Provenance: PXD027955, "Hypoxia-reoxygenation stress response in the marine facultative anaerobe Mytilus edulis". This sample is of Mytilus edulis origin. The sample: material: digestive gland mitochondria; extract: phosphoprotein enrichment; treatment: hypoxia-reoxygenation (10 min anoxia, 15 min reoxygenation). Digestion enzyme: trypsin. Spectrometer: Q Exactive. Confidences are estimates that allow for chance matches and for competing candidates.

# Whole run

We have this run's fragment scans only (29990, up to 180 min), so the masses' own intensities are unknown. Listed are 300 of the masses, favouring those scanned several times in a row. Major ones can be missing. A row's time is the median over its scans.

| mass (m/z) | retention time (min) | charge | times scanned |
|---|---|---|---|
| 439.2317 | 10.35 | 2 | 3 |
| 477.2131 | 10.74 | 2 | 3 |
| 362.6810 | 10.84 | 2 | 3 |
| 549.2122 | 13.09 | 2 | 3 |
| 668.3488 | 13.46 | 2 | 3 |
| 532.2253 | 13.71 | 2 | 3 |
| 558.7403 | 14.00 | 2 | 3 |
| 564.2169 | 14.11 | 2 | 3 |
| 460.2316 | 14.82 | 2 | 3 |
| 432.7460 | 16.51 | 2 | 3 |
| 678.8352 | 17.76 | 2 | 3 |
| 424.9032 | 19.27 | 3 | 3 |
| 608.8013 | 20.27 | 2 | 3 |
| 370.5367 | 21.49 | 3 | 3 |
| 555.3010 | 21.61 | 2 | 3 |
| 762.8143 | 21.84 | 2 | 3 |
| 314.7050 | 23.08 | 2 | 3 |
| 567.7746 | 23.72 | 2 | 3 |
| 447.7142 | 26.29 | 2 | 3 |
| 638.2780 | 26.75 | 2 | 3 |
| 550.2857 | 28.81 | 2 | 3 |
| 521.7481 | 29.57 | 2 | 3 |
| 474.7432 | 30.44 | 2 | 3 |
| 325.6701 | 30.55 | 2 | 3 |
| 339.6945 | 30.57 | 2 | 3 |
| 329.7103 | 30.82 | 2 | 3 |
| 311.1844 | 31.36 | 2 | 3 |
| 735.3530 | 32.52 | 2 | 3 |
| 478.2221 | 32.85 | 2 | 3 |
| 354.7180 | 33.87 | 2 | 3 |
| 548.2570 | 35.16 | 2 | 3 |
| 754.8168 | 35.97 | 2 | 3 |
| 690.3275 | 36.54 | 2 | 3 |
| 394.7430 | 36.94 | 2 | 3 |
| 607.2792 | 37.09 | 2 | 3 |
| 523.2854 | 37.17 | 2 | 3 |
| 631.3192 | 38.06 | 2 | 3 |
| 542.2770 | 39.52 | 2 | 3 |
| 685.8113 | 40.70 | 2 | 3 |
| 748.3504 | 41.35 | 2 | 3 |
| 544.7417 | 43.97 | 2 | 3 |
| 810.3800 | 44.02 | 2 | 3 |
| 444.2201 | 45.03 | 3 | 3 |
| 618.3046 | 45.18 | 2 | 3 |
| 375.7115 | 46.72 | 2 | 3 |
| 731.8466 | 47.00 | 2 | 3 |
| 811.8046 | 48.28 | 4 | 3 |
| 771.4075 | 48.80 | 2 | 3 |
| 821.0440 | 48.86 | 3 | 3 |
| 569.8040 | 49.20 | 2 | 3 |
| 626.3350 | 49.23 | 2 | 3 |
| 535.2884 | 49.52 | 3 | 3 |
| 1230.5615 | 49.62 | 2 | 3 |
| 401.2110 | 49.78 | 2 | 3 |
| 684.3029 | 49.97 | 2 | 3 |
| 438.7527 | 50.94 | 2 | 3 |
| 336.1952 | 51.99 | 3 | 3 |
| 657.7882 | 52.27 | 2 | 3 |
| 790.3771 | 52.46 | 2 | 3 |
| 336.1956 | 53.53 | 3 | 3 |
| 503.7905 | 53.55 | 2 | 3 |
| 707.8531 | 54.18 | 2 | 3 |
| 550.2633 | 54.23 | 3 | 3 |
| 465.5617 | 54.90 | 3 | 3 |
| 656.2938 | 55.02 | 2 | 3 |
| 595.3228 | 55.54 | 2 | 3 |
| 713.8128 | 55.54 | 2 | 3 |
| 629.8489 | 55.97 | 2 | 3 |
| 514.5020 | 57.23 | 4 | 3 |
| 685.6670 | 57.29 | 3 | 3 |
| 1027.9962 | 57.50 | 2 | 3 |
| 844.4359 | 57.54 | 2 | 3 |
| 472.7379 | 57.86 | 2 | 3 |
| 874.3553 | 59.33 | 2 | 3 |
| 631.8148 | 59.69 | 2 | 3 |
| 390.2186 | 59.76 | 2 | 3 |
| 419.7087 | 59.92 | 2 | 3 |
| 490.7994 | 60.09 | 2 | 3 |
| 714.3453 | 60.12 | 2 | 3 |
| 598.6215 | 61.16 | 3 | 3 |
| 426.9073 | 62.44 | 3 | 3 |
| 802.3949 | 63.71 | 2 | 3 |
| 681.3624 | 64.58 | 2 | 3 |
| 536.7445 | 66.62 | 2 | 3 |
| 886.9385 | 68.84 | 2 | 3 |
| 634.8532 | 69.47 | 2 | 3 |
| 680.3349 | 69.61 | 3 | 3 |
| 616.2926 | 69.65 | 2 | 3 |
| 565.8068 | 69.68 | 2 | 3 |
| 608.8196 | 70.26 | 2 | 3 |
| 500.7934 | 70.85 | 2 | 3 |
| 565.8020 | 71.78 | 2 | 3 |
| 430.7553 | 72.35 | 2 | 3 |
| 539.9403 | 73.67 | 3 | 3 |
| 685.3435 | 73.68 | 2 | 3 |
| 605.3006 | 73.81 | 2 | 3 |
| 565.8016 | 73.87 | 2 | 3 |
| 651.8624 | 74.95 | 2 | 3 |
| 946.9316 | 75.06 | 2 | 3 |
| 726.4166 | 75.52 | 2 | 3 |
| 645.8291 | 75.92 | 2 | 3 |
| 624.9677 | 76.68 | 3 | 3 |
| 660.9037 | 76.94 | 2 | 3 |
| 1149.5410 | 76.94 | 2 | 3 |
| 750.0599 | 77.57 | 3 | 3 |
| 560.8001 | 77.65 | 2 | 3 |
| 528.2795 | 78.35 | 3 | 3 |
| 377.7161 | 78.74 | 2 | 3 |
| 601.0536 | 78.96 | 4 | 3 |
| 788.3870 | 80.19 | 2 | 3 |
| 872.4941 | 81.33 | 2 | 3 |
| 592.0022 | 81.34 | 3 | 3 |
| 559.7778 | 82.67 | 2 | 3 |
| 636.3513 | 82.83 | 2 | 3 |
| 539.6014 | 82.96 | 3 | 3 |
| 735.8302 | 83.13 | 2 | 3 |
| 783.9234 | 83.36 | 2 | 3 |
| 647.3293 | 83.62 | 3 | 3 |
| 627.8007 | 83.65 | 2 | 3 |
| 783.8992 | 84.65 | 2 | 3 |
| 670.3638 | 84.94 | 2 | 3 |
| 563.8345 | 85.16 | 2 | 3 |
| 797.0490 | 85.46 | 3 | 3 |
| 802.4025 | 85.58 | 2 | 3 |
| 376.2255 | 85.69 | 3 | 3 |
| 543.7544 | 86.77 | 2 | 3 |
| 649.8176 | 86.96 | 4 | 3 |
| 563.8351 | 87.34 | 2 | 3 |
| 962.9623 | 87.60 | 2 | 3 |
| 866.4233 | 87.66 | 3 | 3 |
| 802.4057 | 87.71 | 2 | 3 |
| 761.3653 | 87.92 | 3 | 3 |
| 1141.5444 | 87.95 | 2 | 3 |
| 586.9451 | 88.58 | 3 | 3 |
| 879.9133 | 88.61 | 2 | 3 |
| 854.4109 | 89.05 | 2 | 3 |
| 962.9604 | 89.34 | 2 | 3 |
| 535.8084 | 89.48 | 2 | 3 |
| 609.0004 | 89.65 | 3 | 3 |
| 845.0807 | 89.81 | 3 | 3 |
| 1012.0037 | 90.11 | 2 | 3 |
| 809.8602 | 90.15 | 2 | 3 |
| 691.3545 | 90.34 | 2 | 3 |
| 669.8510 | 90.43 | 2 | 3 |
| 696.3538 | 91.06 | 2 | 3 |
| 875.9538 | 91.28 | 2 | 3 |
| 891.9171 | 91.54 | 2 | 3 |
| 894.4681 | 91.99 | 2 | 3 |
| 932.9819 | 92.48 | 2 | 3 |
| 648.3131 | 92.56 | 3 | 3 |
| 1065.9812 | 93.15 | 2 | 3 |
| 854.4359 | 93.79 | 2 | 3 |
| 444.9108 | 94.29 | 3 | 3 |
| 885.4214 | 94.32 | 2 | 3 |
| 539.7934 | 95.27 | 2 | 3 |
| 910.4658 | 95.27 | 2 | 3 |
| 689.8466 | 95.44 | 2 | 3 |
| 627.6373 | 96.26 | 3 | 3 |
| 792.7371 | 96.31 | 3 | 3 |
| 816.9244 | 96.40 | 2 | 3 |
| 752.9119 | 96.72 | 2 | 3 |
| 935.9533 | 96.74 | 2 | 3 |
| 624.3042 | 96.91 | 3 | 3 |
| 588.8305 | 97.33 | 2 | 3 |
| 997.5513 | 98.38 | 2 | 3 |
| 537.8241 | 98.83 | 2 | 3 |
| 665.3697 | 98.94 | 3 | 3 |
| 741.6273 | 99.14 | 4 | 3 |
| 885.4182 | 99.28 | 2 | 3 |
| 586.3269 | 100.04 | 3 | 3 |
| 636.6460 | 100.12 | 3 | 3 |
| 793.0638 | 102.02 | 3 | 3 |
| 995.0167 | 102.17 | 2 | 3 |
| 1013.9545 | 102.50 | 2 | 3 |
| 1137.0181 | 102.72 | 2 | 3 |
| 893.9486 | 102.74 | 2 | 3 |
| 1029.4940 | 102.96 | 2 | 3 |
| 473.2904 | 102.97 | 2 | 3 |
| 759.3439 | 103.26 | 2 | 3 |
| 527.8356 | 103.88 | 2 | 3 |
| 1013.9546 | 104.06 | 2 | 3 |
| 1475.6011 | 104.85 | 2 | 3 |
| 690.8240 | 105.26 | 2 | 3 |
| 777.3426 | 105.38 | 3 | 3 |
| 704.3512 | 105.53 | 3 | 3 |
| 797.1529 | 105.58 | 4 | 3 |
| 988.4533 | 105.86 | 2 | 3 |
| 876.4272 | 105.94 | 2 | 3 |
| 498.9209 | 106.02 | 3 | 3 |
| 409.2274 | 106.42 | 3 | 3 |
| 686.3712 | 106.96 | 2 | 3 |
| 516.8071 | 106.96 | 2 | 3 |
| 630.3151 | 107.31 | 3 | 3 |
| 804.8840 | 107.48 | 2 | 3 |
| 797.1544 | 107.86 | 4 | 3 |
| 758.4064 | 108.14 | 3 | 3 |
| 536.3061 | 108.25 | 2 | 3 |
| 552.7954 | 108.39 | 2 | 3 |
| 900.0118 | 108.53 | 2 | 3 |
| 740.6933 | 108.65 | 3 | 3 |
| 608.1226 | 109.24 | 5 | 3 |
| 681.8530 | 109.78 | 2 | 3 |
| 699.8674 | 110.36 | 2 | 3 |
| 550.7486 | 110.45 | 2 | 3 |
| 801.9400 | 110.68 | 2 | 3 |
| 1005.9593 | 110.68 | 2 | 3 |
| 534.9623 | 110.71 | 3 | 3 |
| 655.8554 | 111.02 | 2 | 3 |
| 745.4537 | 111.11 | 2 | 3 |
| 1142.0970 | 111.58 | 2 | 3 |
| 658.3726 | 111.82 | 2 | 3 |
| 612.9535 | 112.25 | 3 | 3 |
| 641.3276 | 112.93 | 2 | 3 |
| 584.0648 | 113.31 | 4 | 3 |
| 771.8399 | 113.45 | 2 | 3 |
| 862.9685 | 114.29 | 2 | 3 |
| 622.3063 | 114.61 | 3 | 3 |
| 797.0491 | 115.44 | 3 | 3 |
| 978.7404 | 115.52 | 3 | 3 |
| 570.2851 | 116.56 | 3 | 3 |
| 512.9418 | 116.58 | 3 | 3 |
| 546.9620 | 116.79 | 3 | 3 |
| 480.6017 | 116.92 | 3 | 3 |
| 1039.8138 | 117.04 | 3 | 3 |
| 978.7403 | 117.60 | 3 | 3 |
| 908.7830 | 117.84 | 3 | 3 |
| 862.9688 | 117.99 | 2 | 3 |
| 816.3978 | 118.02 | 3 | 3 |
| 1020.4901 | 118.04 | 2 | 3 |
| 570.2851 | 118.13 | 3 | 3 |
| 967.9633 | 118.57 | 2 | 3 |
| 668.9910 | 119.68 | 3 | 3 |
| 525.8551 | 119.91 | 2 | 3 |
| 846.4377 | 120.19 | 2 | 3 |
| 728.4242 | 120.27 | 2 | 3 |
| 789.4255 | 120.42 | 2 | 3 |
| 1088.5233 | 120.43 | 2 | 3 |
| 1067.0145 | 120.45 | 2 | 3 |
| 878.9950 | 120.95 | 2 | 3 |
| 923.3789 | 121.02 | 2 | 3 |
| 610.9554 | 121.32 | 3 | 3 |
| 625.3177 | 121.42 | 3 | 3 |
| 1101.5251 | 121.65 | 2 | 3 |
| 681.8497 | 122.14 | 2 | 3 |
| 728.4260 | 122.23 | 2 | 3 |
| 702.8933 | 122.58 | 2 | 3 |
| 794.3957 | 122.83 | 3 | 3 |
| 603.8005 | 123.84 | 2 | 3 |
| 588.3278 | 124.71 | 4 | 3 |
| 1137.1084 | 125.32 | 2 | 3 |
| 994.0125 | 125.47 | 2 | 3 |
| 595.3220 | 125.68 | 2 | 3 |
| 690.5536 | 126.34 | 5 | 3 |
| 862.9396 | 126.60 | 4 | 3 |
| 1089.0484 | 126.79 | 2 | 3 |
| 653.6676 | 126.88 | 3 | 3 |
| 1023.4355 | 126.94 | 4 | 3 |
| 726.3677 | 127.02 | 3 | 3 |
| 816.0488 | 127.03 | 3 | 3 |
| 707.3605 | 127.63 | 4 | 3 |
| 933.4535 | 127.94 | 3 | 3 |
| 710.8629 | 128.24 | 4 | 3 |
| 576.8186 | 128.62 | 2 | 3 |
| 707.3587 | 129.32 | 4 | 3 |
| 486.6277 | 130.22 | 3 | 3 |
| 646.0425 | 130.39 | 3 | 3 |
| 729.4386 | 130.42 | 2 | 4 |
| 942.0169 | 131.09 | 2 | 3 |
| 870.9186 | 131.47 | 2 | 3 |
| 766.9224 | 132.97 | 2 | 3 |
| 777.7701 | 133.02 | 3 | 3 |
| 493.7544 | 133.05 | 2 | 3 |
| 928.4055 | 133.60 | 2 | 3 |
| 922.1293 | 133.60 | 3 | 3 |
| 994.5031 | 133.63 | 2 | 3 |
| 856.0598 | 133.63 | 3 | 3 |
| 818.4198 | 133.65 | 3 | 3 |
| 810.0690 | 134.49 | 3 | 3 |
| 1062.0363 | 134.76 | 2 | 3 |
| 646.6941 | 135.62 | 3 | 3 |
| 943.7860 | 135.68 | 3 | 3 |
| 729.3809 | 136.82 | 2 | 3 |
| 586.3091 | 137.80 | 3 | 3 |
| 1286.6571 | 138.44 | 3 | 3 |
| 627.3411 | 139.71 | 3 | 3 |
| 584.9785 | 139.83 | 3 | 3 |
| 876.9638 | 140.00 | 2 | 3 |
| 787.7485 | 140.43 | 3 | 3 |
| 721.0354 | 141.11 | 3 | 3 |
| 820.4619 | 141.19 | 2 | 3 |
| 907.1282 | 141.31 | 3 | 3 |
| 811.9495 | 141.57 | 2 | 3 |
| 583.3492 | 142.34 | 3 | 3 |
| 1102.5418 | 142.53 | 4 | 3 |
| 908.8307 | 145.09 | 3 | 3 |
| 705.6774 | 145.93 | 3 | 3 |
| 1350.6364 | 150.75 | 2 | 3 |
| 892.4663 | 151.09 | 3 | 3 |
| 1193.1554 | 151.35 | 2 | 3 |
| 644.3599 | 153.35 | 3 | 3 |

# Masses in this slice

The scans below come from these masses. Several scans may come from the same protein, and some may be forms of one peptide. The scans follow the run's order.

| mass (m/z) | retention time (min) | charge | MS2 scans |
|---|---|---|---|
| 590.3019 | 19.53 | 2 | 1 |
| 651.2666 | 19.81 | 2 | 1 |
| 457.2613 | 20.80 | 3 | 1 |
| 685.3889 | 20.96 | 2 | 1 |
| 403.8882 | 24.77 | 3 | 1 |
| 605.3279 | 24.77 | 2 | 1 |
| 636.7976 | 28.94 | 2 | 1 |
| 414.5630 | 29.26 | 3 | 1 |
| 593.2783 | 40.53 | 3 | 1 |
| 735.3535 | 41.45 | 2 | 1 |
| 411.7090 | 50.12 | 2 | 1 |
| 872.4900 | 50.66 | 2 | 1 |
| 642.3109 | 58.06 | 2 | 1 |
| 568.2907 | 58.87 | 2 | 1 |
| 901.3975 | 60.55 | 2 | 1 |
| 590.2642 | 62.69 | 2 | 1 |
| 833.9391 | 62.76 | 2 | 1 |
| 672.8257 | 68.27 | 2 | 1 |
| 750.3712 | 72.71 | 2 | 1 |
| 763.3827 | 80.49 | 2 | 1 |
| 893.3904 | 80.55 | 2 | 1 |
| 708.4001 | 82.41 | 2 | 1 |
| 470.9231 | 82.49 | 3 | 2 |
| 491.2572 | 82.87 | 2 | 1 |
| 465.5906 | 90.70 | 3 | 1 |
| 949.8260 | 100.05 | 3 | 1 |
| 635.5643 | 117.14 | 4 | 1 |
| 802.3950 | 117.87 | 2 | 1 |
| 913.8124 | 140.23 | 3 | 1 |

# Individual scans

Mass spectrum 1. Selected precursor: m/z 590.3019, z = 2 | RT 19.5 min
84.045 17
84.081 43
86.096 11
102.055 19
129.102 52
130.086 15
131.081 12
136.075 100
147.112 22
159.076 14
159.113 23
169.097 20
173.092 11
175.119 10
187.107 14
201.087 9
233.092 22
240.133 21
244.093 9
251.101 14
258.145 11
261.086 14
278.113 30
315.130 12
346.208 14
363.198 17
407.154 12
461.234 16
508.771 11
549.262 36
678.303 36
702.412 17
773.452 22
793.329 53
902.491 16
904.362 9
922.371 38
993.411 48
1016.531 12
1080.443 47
Proposed peptide: YNEALKDAQK (firm, 99%)
Source protein: FAAH2 (MEDL_12711, A0A8S3QMI2)
Fragment assignments:
* 84.045 = immonium E-H2O
* 84.081 = immonium K-NH3
* 86.096 = immonium L/I
* 102.055 = immonium E
* 129.102 = y_1-H2O
* 130.086 = y_1-NH3
* 136.075 = immonium Y
* 147.112 = y_1
* 258.145 = y_2-NH3
* 261.086 = b_2-NH3
* 278.113 = b_2
* 315.130 = internal-NEA
* 346.208 = y_3
* 407.154 = b_3
* 461.234 = y_4
* 508.771 = y_9 2+
* 702.412 = y_6
* 773.452 = y_7
* 902.491 = y_8
* 1016.531 = y_9

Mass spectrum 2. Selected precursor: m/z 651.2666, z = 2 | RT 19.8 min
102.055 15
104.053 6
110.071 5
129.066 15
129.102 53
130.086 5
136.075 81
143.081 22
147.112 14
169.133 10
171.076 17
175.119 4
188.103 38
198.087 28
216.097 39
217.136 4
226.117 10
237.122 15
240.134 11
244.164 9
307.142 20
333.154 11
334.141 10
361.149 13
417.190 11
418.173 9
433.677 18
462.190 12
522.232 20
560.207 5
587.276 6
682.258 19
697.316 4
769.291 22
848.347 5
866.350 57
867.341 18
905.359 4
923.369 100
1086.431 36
Proposed peptide: NTYGPSC(cam)SQC(cam)K (firm, 99%)
Source protein: protein disulfide-isomerase (MEDL_13884, A0A8S3QWD7)
Fragment assignments:
* 129.102 = y_1-H2O
* 130.086 = y_1-NH3
* 136.075 = immonium Y
* 147.112 = y_1
* 188.103 = a_2
* 198.087 = b_2-H2O
* 216.097 = b_2
* 307.142 = y_2
* 361.149 = b_3-H2O
* 417.190 = y_3-H2O
* 418.173 = b_4-H2O
* 433.677 = y_7 2+
* 462.190 = y_8 2+
* 522.232 = y_4
* 560.207 = internal-PSC(cam)SQ
* 682.258 = y_5
* 769.291 = y_6
* 866.350 = y_7
* 905.359 = y_8-H2O
* 923.369 = y_8
* 1086.431 = y_9

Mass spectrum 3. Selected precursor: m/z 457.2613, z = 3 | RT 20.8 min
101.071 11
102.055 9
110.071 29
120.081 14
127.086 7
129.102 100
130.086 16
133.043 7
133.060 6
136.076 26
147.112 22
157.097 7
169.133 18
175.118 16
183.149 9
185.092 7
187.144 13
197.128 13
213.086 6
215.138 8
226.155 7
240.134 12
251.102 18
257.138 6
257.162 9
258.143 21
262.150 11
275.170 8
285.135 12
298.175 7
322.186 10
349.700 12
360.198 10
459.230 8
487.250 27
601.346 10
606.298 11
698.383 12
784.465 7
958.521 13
Proposed peptide: KSPVTLEKPDQK (good, 90%)
Source protein: NADH-cytochrome b5 reductase (MEDL_24810, A0A8S3RX71)
Fragment assignments:
* 101.071 = immonium Q
* 102.055 = immonium E
* 129.102 = y_1-H2O
* 130.086 = y_1-NH3
* 147.112 = y_1
* 157.097 = b_3 2+
* 257.162 = y_2-H2O
* 258.143 = y_2-NH3
* 275.170 = y_2
* 487.250 = y_4
* 958.521 = y_8

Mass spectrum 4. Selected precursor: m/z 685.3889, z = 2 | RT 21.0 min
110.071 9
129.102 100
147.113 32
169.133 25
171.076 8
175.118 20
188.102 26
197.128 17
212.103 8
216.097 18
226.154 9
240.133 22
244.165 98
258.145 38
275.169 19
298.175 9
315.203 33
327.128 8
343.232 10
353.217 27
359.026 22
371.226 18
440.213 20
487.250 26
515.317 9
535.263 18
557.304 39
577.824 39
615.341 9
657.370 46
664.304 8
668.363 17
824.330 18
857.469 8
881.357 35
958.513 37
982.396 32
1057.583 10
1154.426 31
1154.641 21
Same neutral mass as scan 3, at another charge and at about the same time. Shared peaks include that scan's y_1, y_2, y_4 and y_8.
Proposed peptide: KSPVTLEKPDQK (firm, 99%)
Source protein: NADH-cytochrome b5 reductase (MEDL_24810, A0A8S3RX71)
Fragment assignments:
* 129.102 = y_1-H2O
* 147.113 = y_1
* 258.145 = y_2-NH3
* 275.169 = y_2
* 298.175 = internal-PVT
* 353.217 = internal-LEK-H2O
* 371.226 = internal-LEK
* 487.250 = y_4
* 577.824 = y_10 2+
* 615.341 = y_5
* 857.469 = y_7
* 958.513 = y_8
* 1057.583 = y_9
* 1154.641 = y_10

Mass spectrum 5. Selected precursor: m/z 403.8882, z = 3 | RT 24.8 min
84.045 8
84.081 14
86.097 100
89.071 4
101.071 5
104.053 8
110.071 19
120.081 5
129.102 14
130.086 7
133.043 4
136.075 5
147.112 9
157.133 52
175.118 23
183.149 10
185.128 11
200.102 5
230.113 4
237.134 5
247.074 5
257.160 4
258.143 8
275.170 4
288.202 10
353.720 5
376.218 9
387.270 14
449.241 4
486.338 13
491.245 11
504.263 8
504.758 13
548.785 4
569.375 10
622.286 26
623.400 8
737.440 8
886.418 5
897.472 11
Proposed peptide: LAQC(cam)NHVVIR (firm, 99%)
Source protein: Diacylglycerol kinase (MEDL_44632, A0A8S3TDQ1)
Fragment assignments:
* 84.045 = immonium Q-NH3
* 86.097 = immonium L/I
* 101.071 = immonium Q
* 110.071 = immonium H
* 133.043 = immonium C(cam)
* 157.133 = a_2
* 175.118 = y_1
* 185.128 = b_2
* 200.102 = internal-AQ
* 237.134 = internal-HV
* 288.202 = y_2
* 387.270 = y_3
* 449.241 = y_7 2+
* 486.338 = y_4
* 504.758 = y_8-NH3 2+
* 548.785 = y_9 2+
* 623.400 = y_5
* 737.440 = y_6
* 897.472 = y_7

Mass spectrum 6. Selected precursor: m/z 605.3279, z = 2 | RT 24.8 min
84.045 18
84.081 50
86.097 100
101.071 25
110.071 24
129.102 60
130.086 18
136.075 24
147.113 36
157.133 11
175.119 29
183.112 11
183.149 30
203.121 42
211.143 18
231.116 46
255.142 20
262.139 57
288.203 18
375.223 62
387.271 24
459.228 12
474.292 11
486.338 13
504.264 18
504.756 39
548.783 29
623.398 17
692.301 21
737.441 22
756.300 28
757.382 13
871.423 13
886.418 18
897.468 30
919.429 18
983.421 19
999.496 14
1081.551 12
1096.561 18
The same neutral mass as scan 5, at another charge and at about the same time. The peaks in common include scan 5's y_1, y_2, y_3, y_4, y_5, y_6, y_7 and y_9 2+.
Proposed peptide: LAQC(cam)NHVVIR (firm, 99%)
Source protein: Diacylglycerol kinase (MEDL_44632, A0A8S3TDQ1)
Fragment assignments:
* 84.045 = immonium Q-NH3
* 86.097 = immonium L/I
* 101.071 = immonium Q
* 110.071 = immonium H
* 157.133 = a_2
* 175.119 = y_1
* 288.203 = y_2
* 387.271 = y_3
* 486.338 = y_4
* 504.756 = y_8-NH3 2+
* 548.783 = y_9 2+
* 623.398 = y_5
* 737.441 = y_6
* 897.468 = y_7
* 1096.561 = y_9

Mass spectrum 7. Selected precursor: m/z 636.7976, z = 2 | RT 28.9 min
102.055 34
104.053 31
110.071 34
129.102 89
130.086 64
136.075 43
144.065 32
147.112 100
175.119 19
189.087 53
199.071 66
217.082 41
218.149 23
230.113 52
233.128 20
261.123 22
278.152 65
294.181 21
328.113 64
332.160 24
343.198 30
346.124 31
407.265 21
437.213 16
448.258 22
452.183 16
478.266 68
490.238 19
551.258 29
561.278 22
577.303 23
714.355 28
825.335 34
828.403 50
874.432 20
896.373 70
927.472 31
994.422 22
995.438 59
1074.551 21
Proposed peptide: DTEVNHEAVMK (firm, 99%)
Source protein: Eukaryotic translation initiation factor 3 subunit C (MEDL_54855, A0A8S3UKB2)
Fragment assignments:
* 102.055 = immonium E
* 104.053 = immonium M
* 110.071 = immonium H
* 129.102 = y_1-H2O
* 130.086 = y_1-NH3
* 147.112 = y_1
* 189.087 = a_2
* 199.071 = b_2-H2O
* 217.082 = b_2
* 261.123 = y_2-NH3
* 278.152 = y_2
* 328.113 = b_3-H2O
* 346.124 = b_3
* 437.213 = internal-HEAV
* 448.258 = y_4
* 577.303 = y_5
* 714.355 = y_6
* 825.335 = b_7
* 828.403 = y_7
* 896.373 = b_8
* 927.472 = y_8
* 995.438 = b_9

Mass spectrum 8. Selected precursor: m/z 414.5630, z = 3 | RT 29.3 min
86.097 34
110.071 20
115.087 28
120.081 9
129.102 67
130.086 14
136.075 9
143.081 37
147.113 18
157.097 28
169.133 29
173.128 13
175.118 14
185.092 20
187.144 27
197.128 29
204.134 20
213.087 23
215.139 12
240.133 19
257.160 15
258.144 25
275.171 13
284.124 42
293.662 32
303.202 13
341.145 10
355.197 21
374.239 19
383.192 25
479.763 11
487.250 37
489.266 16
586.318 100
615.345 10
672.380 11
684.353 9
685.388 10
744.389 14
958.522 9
Relative to scan 3, the neutral mass is about 128.09 Da lighter. Recurring here: scan 3's y_1, y_2, y_4 and y_8.
Proposed peptide: SPVTLEKPDQK (firm, 99%)
Source protein: NADH-cytochrome b5 reductase (MEDL_24810, A0A8S3RX71)
Fragment assignments:
* 86.097 = immonium L/I
* 129.102 = y_1-H2O
* 130.086 = y_1-NH3
* 147.113 = y_1
* 157.097 = a_2
* 185.092 = b_2
* 257.160 = y_2-H2O
* 258.144 = y_2-NH3
* 275.171 = y_2
* 341.145 = internal-PDQ
* 355.197 = internal-EKP
* 479.763 = y_8 2+
* 487.250 = y_4
* 615.345 = y_5
* 744.389 = y_6
* 958.522 = y_8
Looks chimeric with: AAVPDAVGK, 2+, precursor 414.23. Ions: b_2 143.081, y_2 204.134, y_3 303.202, y_4 374.239, y_5 489.266, y_6 586.318, y_7 685.388

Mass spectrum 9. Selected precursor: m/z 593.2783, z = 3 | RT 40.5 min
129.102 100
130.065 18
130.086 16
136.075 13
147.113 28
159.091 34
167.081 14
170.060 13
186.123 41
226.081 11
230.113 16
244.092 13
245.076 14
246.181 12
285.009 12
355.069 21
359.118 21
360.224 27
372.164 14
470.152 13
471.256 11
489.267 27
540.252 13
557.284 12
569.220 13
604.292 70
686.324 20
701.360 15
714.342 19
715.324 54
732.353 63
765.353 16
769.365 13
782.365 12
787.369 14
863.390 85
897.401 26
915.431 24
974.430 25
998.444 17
Proposed peptide: GKWGQETQMQDENVK (firm, 99%)
Source protein: Galectin (MEDL_20561, A0A8S3RA59)
Fragment assignments:
* 129.102 = y_1-H2O
* 130.086 = y_1-NH3
* 147.113 = y_1
* 159.091 = immonium W
* 186.123 = b_2
* 230.113 = internal-TQ
* 244.092 = internal-QD
* 245.076 = internal-DE
* 246.181 = y_2
* 359.118 = internal-DEN
* 360.224 = y_3
* 372.164 = internal-WGQ
* 471.256 = y_4-H2O
* 489.267 = y_4
* 540.252 = b_5-NH3
* 557.284 = b_5
* 604.292 = y_5
* 686.324 = b_6
* 714.342 = y_6-H2O
* 715.324 = y_6-NH3
* 732.353 = y_6
* 769.365 = b_7-H2O
* 787.369 = b_7
* 863.390 = y_7
* 915.431 = b_8
* 974.430 = y_8-NH3

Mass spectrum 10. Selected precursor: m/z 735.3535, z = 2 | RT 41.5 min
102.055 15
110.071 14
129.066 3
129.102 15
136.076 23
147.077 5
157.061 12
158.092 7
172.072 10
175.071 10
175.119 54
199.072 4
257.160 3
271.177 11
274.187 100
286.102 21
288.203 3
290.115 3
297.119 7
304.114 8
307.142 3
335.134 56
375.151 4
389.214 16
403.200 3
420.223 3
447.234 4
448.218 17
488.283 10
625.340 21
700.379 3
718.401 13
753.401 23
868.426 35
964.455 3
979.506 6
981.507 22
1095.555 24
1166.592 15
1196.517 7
Proposed peptide: SSEANLDQHVDVR (firm, 99%)
Source protein: FAAH2 (MEDL_12711, A0A8S3QMI2)
Fragment assignments:
* 102.055 = immonium E
* 110.071 = immonium H
* 147.077 = a_2
* 157.061 = b_2-H2O
* 158.092 = y_1-NH3
* 175.071 = b_2
* 175.119 = y_1
* 257.160 = y_2-NH3
* 274.187 = y_2
* 286.102 = b_3-H2O
* 304.114 = b_3
* 375.151 = b_4
* 389.214 = y_3
* 488.283 = y_4
* 625.340 = y_5
* 753.401 = y_6
* 868.426 = y_7
* 981.507 = y_8
* 1095.555 = y_9
* 1166.592 = y_10
* 1196.517 = b_11

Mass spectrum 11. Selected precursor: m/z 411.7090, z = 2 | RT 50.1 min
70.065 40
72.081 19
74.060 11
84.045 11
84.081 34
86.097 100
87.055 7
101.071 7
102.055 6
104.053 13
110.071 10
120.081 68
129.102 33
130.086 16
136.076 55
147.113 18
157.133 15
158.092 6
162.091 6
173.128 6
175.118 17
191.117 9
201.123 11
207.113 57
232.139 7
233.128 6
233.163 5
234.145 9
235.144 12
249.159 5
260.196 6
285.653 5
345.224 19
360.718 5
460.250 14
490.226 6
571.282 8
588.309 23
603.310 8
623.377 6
Proposed peptide: SFQDLGR (firm, 99%)
Source protein: RDH12 (MEDL_59370, A0A8S3UME8)
Fragment assignments:
* 84.045 = immonium Q-NH3
* 86.097 = immonium L/I
* 101.071 = immonium Q
* 120.081 = immonium F
* 158.092 = y_1-NH3
* 175.118 = y_1
* 207.113 = a_2
* 232.139 = y_2
* 285.653 = y_5-H2O 2+
* 345.224 = y_3
* 460.250 = y_4
* 571.282 = y_5-NH3
* 588.309 = y_5

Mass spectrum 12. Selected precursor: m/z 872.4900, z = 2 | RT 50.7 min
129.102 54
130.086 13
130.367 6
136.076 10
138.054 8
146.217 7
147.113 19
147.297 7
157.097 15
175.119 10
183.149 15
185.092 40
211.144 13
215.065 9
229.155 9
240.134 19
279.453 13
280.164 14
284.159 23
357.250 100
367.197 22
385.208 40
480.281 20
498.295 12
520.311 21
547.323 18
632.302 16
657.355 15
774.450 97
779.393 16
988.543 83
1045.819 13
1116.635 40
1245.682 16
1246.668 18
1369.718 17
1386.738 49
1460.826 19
Proposed peptide: SPVTLEKPDQKYPLK isolated at M+1 (firm, 99%)
Source protein: NADH-cytochrome b5 reductase (MEDL_24810, A0A8S3RX71)
Fragment assignments:
* 129.102 = y_1-H2O
* 130.086 = y_1-NH3
* 136.076 = immonium Y
* 147.113 = y_1
* 157.097 = a_2
* 183.149 = internal-PL-CO
* 185.092 = b_2
* 211.144 = internal-PL
* 284.159 = b_3
* 357.250 = y_3
* 367.197 = b_4-H2O
* 385.208 = b_4
* 480.281 = b_5-H2O
* 498.295 = b_5
* 520.311 = y_4
* 632.302 = internal-PDQKY
* 988.543 = y_8
* 1116.635 = y_9
* 1245.682 = y_10
* 1369.718 = b_12-NH3
* 1386.738 = b_12

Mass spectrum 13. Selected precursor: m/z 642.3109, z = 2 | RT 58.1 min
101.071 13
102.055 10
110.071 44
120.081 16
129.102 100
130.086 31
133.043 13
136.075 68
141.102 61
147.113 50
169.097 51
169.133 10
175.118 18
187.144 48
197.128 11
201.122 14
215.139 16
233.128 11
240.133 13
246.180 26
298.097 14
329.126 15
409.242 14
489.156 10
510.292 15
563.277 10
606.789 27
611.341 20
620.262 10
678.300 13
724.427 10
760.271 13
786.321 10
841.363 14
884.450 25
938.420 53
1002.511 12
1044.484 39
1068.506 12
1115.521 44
Proposed peptide: APAC(cam)C(cam)ITTYVK (firm, 99%)
Source protein: Diacylglycerol kinase (MEDL_44632, A0A8S3TDQ1)
Fragment assignments:
* 129.102 = y_1-H2O
* 130.086 = y_1-NH3
* 133.043 = immonium C(cam)
* 136.075 = immonium Y
* 141.102 = a_2
* 147.113 = y_1
* 169.097 = b_2
* 187.144 = internal-IT-CO
* 197.128 = internal-IT-H2O
* 215.139 = internal-IT
* 240.133 = b_3
* 246.180 = y_2
* 329.126 = internal-PAC(cam)
* 409.242 = y_3
* 489.156 = internal-PAC(cam)C(cam)
* 510.292 = y_4
* 606.789 = y_10 2+
* 611.341 = y_5
* 724.427 = y_6
* 884.450 = y_7
* 1044.484 = y_8
* 1115.521 = y_9

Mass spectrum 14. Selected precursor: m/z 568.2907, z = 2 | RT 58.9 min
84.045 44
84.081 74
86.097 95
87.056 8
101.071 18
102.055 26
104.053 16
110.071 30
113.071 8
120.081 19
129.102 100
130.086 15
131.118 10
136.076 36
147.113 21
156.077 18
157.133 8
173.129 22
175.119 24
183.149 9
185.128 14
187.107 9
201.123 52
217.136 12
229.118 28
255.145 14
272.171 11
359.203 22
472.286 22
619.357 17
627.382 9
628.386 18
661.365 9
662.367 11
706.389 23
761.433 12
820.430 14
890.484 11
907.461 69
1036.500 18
Proposed peptide: VESNSFLSPR (firm, 99%)
Source protein: PIGS (MEDL_46755, A0A8S3TZB0)
Fragment assignments:
* 84.045 = immonium E-H2O
* 86.097 = immonium L/I
* 87.056 = immonium N
* 102.055 = immonium E
* 120.081 = immonium F
* 175.119 = y_1
* 201.123 = a_2
* 229.118 = b_2
* 255.145 = y_2-NH3
* 272.171 = y_2
* 359.203 = y_3
* 472.286 = y_4
* 619.357 = y_5
* 706.389 = y_6
* 820.430 = y_7
* 907.461 = y_8
* 1036.500 = y_9

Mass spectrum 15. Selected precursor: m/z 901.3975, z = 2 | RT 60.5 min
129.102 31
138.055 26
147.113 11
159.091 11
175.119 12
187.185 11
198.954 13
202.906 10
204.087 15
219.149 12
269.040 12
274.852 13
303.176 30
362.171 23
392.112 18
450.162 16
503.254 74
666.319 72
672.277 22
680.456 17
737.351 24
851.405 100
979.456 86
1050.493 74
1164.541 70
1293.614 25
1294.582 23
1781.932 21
Proposed peptide: VFDM(ox)ENAQNAYAEQR (firm, 99%)
Source protein: Hepatocyte growth factor receptor (MEDL_10144, A0A8S3QNN8)
Fragment assignments:
* 175.119 = y_1
* 219.149 = a_2
* 303.176 = y_2
* 362.171 = b_3
* 392.112 = internal-DM(ox)E
* 503.254 = y_4
* 666.319 = y_5
* 737.351 = y_6
* 851.405 = y_7
* 979.456 = y_8
* 1050.493 = y_9
* 1164.541 = y_10

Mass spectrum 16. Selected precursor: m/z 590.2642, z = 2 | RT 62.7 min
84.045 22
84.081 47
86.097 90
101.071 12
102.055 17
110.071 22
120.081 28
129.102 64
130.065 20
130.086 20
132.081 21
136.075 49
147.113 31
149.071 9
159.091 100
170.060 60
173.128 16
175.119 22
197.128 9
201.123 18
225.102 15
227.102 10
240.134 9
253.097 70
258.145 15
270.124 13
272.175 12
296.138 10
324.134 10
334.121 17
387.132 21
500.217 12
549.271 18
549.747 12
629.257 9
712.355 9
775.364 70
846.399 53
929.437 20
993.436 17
Proposed peptide: WM(ox)APEC(cam)LEK (firm, 99%)
Source protein: Hepatocyte growth factor receptor (MEDL_10144, A0A8S3QNN8)
Fragment assignments:
* 84.045 = immonium E-H2O
* 84.081 = immonium K-NH3
* 86.097 = immonium L/I
* 102.055 = immonium E
* 129.102 = y_1-H2O
* 130.086 = y_1-NH3
* 147.113 = y_1
* 159.091 = immonium W
* 258.145 = y_2-H2O
* 270.124 = b_2-CH4SO
* 334.121 = b_2
* 387.132 = internal-PEC(cam)
* 500.217 = internal-PEC(cam)L
* 549.271 = y_4
* 629.257 = internal-PEC(cam)LE
* 775.364 = y_6
* 846.399 = y_7
* 929.437 = y_8-CH4SO
* 993.436 = y_8

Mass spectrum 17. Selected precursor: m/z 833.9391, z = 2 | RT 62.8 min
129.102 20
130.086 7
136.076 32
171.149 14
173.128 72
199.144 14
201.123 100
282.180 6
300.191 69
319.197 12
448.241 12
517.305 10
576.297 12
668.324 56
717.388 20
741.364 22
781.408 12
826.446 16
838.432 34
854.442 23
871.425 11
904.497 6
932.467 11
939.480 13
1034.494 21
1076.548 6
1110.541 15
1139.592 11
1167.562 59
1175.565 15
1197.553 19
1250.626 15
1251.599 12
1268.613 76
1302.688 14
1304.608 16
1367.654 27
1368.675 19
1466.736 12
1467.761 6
Proposed peptide: TVVVTGGNTGIGYETAK (firm, 99%)
Source protein: RDH12 (MEDL_59370, A0A8S3UME8)
Fragment assignments:
* 129.102 = y_1-H2O
* 130.086 = y_1-NH3
* 136.076 = immonium Y
* 171.149 = internal-VV-CO
* 173.128 = a_2
* 199.144 = internal-VV
* 201.123 = b_2
* 282.180 = b_3-H2O
* 300.191 = b_3
* 319.197 = y_3
* 448.241 = y_4
* 668.324 = y_6
* 781.408 = y_7
* 838.432 = y_8
* 939.480 = y_9
* 1110.541 = y_11
* 1167.562 = y_12
* 1268.613 = y_13
* 1466.736 = y_15

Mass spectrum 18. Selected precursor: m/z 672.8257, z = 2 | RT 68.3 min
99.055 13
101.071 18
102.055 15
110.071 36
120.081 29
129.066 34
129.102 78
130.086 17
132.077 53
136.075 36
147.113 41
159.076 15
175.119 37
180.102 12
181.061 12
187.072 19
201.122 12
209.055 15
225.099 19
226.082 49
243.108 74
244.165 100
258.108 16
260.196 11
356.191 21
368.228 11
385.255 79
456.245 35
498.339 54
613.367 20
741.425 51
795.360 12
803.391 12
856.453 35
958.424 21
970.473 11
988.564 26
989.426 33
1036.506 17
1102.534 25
Proposed peptide: NQLGEAFEPDPK (firm, 99%)
Source protein: Teneurin-a (MEDL_68533, A0A8S3VRM1)
Fragment assignments:
* 101.071 = immonium Q
* 102.055 = immonium E
* 120.081 = immonium F
* 129.102 = y_1-H2O
* 130.086 = y_1-NH3
* 147.113 = y_1
* 225.099 = b_2-H2O
* 226.082 = b_2-NH3
* 243.108 = b_2
* 244.165 = y_2
* 258.108 = internal-GEA
* 356.191 = b_3
* 456.245 = y_4
* 803.391 = y_7
* 1102.534 = y_10

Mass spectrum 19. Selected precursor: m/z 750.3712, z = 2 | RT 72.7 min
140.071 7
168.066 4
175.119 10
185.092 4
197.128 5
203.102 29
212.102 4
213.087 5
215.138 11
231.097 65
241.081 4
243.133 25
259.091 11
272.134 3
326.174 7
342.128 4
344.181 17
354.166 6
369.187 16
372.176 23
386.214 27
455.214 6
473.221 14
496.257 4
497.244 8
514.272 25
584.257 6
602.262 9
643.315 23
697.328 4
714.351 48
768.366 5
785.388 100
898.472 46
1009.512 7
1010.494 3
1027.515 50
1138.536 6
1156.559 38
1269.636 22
Proposed peptide: TELEEIAAEQPNR (firm, 99%)
Source protein: NADH-cytochrome b5 reductase (MEDL_24810, A0A8S3RX71)
Fragment assignments:
* 175.119 = y_1
* 203.102 = a_2
* 212.102 = internal-PN
* 213.087 = b_2-H2O
* 215.138 = internal-EL-CO
* 231.097 = b_2
* 241.081 = internal-EE-H2O
* 243.133 = internal-EL
* 259.091 = internal-EE
* 272.134 = y_2-NH3
* 344.181 = b_3
* 354.166 = internal-ELE-H2O
* 369.187 = y_3-NH3
* 372.176 = internal-ELE
* 386.214 = y_3
* 455.214 = b_4-H2O
* 473.221 = b_4
* 497.244 = y_4-NH3
* 514.272 = y_4
* 584.257 = b_5-H2O
* 602.262 = b_5
* 643.315 = y_5
* 714.351 = y_6
* 785.388 = y_7
* 898.472 = y_8
* 1009.512 = y_9-H2O
* 1010.494 = y_9-NH3
* 1027.515 = y_9
* 1138.536 = y_10-H2O
* 1156.559 = y_10
* 1269.636 = y_11

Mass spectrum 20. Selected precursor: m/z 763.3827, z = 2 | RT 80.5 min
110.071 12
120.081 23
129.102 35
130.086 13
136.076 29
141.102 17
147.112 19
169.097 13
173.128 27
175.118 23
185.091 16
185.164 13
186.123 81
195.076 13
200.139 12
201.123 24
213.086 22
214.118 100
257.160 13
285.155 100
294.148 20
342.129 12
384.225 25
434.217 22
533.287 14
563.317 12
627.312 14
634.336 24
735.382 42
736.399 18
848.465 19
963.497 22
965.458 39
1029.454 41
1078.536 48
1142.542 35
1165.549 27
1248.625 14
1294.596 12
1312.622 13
Proposed peptide: NVAVLGTDEGYLM(ox)K (firm, 99%)
Source protein: Hepatocyte growth factor receptor (MEDL_10144, A0A8S3QNN8)
Fragment assignments:
* 129.102 = y_1-H2O
* 130.086 = y_1-NH3
* 136.076 = immonium Y
* 147.112 = y_1
* 186.123 = a_2
* 214.118 = b_2
* 257.160 = a_3
* 285.155 = b_3
* 294.148 = y_2
* 384.225 = b_4
* 563.317 = y_5-CH4SO
* 627.312 = y_5
* 965.458 = y_9-CH4SO
* 1029.454 = y_9
* 1078.536 = y_10-CH4SO
* 1142.542 = y_10
Looks chimeric with: ETESDDLTTVMQR, 2+, precursor 762.85. Ions: y_1 175.118, y_3 434.217, y_4 533.287, y_5 634.336, y_6 735.382, y_7 848.465, y_8 963.497, y_10 1165.549, y_11 1294.596

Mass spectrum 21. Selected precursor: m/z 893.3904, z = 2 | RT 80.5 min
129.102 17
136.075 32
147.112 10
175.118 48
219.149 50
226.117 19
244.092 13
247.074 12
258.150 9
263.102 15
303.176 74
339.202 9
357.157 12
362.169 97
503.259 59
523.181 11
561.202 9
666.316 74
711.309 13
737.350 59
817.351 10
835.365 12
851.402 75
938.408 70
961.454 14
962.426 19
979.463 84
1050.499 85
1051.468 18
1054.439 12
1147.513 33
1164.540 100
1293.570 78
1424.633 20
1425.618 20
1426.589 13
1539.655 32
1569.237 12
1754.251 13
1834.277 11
Against scan 15, the neutral mass is about 16.01 Da lighter. The peaks in common include scan 15's y_2, y_4, y_5, y_6, y_7, y_8, y_9 and y_10.
Proposed peptide: VFDMENAQNAYAEQR (good, 90%)
Source protein: Hepatocyte growth factor receptor (MEDL_10144, A0A8S3QNN8)
Fragment assignments:
* 136.075 = immonium Y
* 175.118 = y_1
* 219.149 = a_2
* 244.092 = internal-EN
* 247.074 = internal-DM
* 263.102 = internal-FD
* 303.176 = y_2
* 362.169 = b_3
* 503.259 = y_4
* 666.316 = y_5
* 737.350 = y_6
* 835.365 = y_14-NH3 2+
* 851.402 = y_7
* 961.454 = y_8-H2O
* 962.426 = y_8-NH3
* 979.463 = y_8
* 1050.499 = y_9
* 1147.513 = y_10-NH3
* 1164.540 = y_10
* 1293.570 = y_11
* 1424.633 = y_12
* 1539.655 = y_13

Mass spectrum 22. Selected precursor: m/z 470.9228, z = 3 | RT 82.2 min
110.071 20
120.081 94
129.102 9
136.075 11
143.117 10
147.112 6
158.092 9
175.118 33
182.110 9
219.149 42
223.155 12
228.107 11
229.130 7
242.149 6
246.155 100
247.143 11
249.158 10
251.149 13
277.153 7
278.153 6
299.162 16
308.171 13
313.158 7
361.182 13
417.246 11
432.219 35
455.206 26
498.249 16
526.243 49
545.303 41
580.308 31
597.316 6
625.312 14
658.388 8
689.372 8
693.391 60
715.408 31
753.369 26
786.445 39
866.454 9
Proposed peptide: HIGM(ox)AVAGLLADAR (firm, 99%)
Source protein: Proteasome subunit alpha type (MEDL_35177, A0A8S3STA3)
Fragment assignments:
* 110.071 = immonium H
* 158.092 = y_1-NH3
* 175.118 = y_1
* 223.155 = a_2
* 228.107 = b_4 2+
* 229.130 = y_2-NH3
* 242.149 = internal-AVA
* 246.155 = y_2
* 251.149 = b_2
* 308.171 = b_3
* 313.158 = b_6 2+
* 361.182 = y_3
* 432.219 = y_4
* 455.206 = b_4
* 498.249 = a_5
* 526.243 = b_5
* 545.303 = y_5
* 597.316 = a_6
* 625.312 = b_6
* 658.388 = y_6
* 689.372 = b_8-CH4SO
* 715.408 = y_7
* 753.369 = b_8
* 786.445 = y_8
* 866.454 = b_9

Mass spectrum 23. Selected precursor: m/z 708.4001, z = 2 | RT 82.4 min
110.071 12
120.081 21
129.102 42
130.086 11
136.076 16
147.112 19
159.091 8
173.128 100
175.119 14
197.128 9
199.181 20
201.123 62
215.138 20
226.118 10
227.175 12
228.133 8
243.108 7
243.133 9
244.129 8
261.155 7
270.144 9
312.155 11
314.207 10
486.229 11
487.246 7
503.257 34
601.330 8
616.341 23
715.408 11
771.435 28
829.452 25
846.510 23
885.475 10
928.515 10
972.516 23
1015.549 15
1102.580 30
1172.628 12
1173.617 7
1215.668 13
Proposed peptide: SILSSVNVINQNK (firm, 99%)
Source protein: Hepatocyte growth factor receptor (MEDL_10144, A0A8S3QNN8)
Fragment assignments:
* 129.102 = y_1-H2O
* 130.086 = y_1-NH3
* 147.112 = y_1
* 173.128 = a_2
* 199.181 = internal-IL-CO
* 201.123 = b_2
* 227.175 = internal-IL
* 228.133 = internal-IN
* 243.108 = internal-NQ
* 244.129 = y_2-NH3
* 261.155 = y_2
* 314.207 = b_3
* 486.229 = y_4-NH3
* 503.257 = y_4
* 616.341 = y_5
* 715.408 = y_6
* 829.452 = y_7
* 928.515 = y_8
* 1015.549 = y_9
* 1102.580 = y_10
* 1215.668 = y_11

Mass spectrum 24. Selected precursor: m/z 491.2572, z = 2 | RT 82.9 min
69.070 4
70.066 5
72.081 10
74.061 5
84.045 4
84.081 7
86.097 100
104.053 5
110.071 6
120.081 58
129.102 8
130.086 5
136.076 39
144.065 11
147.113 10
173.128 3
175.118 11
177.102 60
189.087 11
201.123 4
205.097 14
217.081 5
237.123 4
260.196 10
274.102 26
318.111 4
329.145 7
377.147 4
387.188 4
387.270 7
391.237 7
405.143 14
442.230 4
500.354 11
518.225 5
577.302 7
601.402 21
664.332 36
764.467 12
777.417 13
Proposed peptide: GFISADMIK (firm, 99%)
Source protein: NADH-cytochrome b5 reductase (MEDL_24810, A0A8S3RX71)
Fragment assignments:
* 84.081 = immonium K-NH3
* 86.097 = immonium L/I
* 104.053 = immonium M
* 120.081 = immonium F
* 129.102 = y_1-H2O
* 130.086 = y_1-NH3
* 147.113 = y_1
* 173.128 = internal-IS-CO
* 177.102 = a_2
* 201.123 = internal-IS
* 205.097 = b_2
* 260.196 = y_2
* 274.102 = internal-SAD
* 318.111 = internal-ADM
* 387.188 = internal-ISAD
* 391.237 = y_3
* 405.143 = internal-SADM
* 577.302 = y_5
* 664.332 = y_6
* 777.417 = y_7

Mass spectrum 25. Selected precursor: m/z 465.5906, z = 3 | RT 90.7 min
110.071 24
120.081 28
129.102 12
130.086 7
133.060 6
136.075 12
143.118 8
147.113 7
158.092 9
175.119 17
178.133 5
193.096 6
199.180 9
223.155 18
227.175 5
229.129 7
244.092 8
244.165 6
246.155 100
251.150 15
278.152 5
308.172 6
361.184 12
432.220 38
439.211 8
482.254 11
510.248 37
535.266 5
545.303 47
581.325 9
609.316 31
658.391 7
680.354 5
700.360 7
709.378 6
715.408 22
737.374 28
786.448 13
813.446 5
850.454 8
Relative to scan 22, this peptide measures about 16.00 Da lighter. Recurring here: scan 22's y_1, y_2, y_3, y_4, y_5, y_6, y_7 and y_8. Moved by the same mass: that scan's b_4 to 439.211, b_5 to 510.248, b_6 to 609.316, b_8 to 737.374, b_9 to 850.454.
Proposed peptide: HIGMAVAGLLADAR (firm, 99%)
Source protein: Proteasome subunit alpha type (MEDL_35177, A0A8S3STA3)
Fragment assignments:
* 110.071 = immonium H
* 158.092 = y_1-NH3
* 175.119 = y_1
* 199.180 = internal-LL-CO
* 223.155 = a_2
* 227.175 = internal-LL
* 229.129 = y_2-NH3
* 246.155 = y_2
* 251.150 = b_2
* 308.172 = b_3
* 361.184 = y_3
* 432.220 = y_4
* 439.211 = b_4
* 482.254 = a_5
* 510.248 = b_5
* 545.303 = y_5
* 581.325 = a_6
* 609.316 = b_6
* 658.391 = y_6
* 680.354 = b_7
* 709.378 = a_8
* 715.408 = y_7
* 737.374 = b_8
* 786.448 = y_8
* 850.454 = b_9

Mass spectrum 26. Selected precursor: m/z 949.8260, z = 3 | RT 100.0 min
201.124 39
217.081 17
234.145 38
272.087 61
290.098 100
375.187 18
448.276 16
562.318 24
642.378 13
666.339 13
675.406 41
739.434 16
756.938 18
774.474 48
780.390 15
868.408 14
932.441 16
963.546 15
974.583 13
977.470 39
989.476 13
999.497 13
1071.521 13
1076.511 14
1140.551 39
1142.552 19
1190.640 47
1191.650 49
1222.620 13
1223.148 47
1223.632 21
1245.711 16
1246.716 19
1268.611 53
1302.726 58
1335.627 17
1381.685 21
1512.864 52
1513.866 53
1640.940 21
Proposed peptide: SSDIN(deam)GM(ox)SLHFKPIGPSSTVVLNTLSK isolated at M+1 (good, 90%)
Source protein: Galectin (MEDL_20561, A0A8S3RA59)
Fragment assignments:
* 201.124 = internal-SL
* 234.145 = y_2
* 272.087 = b_3-H2O
* 290.098 = b_3
* 375.187 = internal-SSTV
* 448.276 = y_4
* 562.318 = y_5
* 675.406 = y_6
* 756.938 = y_15 2+
* 774.474 = y_7
* 974.583 = y_9
* 1245.711 = y_12
* 1246.716 = y_12 M+1
* 1302.726 = y_13
* 1512.864 = y_15
* 1513.866 = y_15 M+1
* 1640.940 = y_16

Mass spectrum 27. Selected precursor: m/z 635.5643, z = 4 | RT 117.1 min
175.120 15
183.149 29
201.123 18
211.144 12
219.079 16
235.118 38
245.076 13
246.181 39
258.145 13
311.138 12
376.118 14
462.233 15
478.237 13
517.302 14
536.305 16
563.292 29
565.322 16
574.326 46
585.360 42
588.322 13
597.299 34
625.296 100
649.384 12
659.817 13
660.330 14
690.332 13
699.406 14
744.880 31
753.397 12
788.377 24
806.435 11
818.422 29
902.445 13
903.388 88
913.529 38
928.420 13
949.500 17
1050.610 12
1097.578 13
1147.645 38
Proposed peptide: KGEFYYDMEDLPHTINPLEVK isolated at M+1 (firm, 99%)
Source protein: PIGS (MEDL_46755, A0A8S3TZB0)
Fragment assignments:
* 183.149 = internal-LP-CO
* 211.144 = internal-LP
* 235.118 = internal-PH
* 245.076 = internal-ED
* 246.181 = y_2
* 311.138 = internal-FY
* 376.118 = internal-DME
* 462.233 = b_4
* 563.292 = internal-PHTIN
* 565.322 = y_10-H2O 2+
* 574.326 = y_10 2+
* 585.360 = y_5
* 597.299 = a_5
* 625.296 = b_5
* 699.406 = y_6
* 818.422 = y_14 2+
* 903.388 = b_7
* 913.529 = y_8
* 1147.645 = y_10

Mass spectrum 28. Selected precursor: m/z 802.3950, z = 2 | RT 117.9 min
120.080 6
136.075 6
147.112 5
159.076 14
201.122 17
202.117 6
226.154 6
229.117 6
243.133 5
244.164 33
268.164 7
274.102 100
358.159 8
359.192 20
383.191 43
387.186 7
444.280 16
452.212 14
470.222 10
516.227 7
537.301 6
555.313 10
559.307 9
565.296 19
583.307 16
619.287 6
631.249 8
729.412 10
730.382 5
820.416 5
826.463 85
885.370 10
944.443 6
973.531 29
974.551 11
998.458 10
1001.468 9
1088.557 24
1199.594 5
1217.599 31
Proposed peptide: no peptide assigned

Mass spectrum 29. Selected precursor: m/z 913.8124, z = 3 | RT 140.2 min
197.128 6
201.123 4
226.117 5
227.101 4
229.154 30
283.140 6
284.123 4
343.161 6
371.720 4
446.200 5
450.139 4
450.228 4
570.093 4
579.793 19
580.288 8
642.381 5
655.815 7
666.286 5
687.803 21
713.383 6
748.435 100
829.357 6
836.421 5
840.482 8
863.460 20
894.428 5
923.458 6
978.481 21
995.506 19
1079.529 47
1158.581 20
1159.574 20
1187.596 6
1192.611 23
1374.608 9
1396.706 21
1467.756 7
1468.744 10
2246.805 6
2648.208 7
Proposed peptide: VDQLKEPGQYIAGFITDDPYLVTR isolated at M+1 (good, 90%)
Source protein: Choline monooxygenase, chloroplastic (MEDL_9681, A0A8S3QDE2)
Fragment assignments:
* 201.123 = internal-VT
* 227.101 = internal-EP
* 283.140 = internal-PGQ
* 284.123 = internal-EPG
* 343.161 = b_3
* 446.200 = internal-PGQY
* 579.793 = b_10 2+
* 713.383 = b_6
* 748.435 = y_6
* 863.460 = y_7
* 978.481 = y_8
* 995.506 = b_9
* 1079.529 = y_9
* 1158.581 = b_10
* 1192.611 = y_10
* 1396.706 = y_12
* 1467.756 = y_13

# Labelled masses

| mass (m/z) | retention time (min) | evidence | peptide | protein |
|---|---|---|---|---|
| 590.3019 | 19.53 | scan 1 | YNEALKDAQK | FAAH2 (A0A8S3QMI2) |
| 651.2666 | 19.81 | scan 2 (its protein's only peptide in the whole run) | NTYGPSC(cam)SQC(cam)K | protein disulfide-isomerase (A0A8S3QWD7) (rests on one peptide) |
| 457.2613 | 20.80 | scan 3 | KSPVTLEKPDQK | NADH-cytochrome b5 reductase (A0A8S3RX71) |
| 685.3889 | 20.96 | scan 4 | KSPVTLEKPDQK | NADH-cytochrome b5 reductase (A0A8S3RX71) |
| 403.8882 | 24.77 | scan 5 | LAQC(cam)NHVVIR | Diacylglycerol kinase (A0A8S3TDQ1) |
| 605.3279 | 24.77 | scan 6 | LAQC(cam)NHVVIR | Diacylglycerol kinase (A0A8S3TDQ1) |
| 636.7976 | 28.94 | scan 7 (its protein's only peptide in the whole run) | DTEVNHEAVMK | Eukaryotic translation initiation factor 3 subunit C (A0A8S3UKB2) (rests on one peptide) |
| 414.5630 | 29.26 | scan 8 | SPVTLEKPDQK | NADH-cytochrome b5 reductase (A0A8S3RX71) |
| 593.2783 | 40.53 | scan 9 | GKWGQETQMQDENVK | Galectin (A0A8S3RA59) |
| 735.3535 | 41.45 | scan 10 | SSEANLDQHVDVR | FAAH2 (A0A8S3QMI2) |
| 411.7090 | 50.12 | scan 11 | SFQDLGR | RDH12 (A0A8S3UME8) |
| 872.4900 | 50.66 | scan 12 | SPVTLEKPDQKYPLK isolated at M+1 | NADH-cytochrome b5 reductase (A0A8S3RX71) |
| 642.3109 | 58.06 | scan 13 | APAC(cam)C(cam)ITTYVK | Diacylglycerol kinase (A0A8S3TDQ1) |
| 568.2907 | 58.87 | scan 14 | VESNSFLSPR | PIGS (A0A8S3TZB0) |
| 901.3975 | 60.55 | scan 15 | VFDM(ox)ENAQNAYAEQR | Hepatocyte growth factor receptor (A0A8S3QNN8) |
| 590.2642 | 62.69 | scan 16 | WM(ox)APEC(cam)LEK | Hepatocyte growth factor receptor (A0A8S3QNN8) |
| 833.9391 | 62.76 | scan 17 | TVVVTGGNTGIGYETAK | RDH12 (A0A8S3UME8) |
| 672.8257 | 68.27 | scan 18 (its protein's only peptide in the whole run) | NQLGEAFEPDPK | Teneurin-a (A0A8S3VRM1) (rests on one peptide) |
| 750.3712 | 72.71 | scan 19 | TELEEIAAEQPNR | NADH-cytochrome b5 reductase (A0A8S3RX71) |
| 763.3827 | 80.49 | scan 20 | NVAVLGTDEGYLM(ox)K | Hepatocyte growth factor receptor (A0A8S3QNN8) |
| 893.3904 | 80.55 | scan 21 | VFDMENAQNAYAEQR | Hepatocyte growth factor receptor (A0A8S3QNN8) |
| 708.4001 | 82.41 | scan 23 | SILSSVNVINQNK | Hepatocyte growth factor receptor (A0A8S3QNN8) |
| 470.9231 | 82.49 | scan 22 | HIGM(ox)AVAGLLADAR | Proteasome subunit alpha type (A0A8S3STA3) |
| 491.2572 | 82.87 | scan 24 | GFISADMIK | NADH-cytochrome b5 reductase (A0A8S3RX71) |
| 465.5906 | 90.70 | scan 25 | HIGMAVAGLLADAR | Proteasome subunit alpha type (A0A8S3STA3) |
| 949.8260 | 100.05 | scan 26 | SSDIN(deam)GM(ox)SLHFKPIGPSSTVVLNTLSK isolated at M+1 | Galectin (A0A8S3RA59) |
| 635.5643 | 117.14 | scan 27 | KGEFYYDMEDLPHTINPLEVK isolated at M+1 | PIGS (A0A8S3TZB0) |
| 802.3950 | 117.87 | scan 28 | unknown | - |
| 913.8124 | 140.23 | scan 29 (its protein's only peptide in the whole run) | VDQLKEPGQYIAGFITDDPYLVTR isolated at M+1 | Choline monooxygenase, chloroplastic (A0A8S3QDE2) (rests on one peptide) |

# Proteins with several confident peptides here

- Scans 1 and 10: 2 peptides of FAAH2 (MEDL_12711, A0A8S3QMI2). These scans cover residues 71-80 and 269-281 of its 505 residues.
- Scans 3, 4, 8, 12, 19 and 24: 5 peptides of NADH-cytochrome b5 reductase (MEDL_24810, A0A8S3RX71). These scans cover residues 36-51, 225-237 and 256-264 of its 306 residues.
- Scans 5, 6 and 13: 2 peptides of Diacylglycerol kinase (MEDL_44632, A0A8S3TDQ1). These scans cover residues 218-228 and 671-680 of its 791 residues.
- Scans 9 and 26: 2 peptides of Galectin (MEDL_20561, A0A8S3RA59). These scans cover residues 75-116 of its 172 residues.
- Scans 11 and 17: 2 peptides of RDH12 (MEDL_59370, A0A8S3UME8). These scans cover residues 654-670 and 873-879 of its 967 residues.
- Scans 14 and 27: 2 peptides of PIGS (MEDL_46755, A0A8S3TZB0). These scans cover residues 287-307 and 342-351 of its 548 residues.
- Scans 15, 16, 20, 21 and 23: 4 peptides of Hepatocyte growth factor receptor (MEDL_10144, A0A8S3QNN8). These scans cover residues 427-439, 441-454, 1060-1074 and 1283-1291 of its 1426 residues.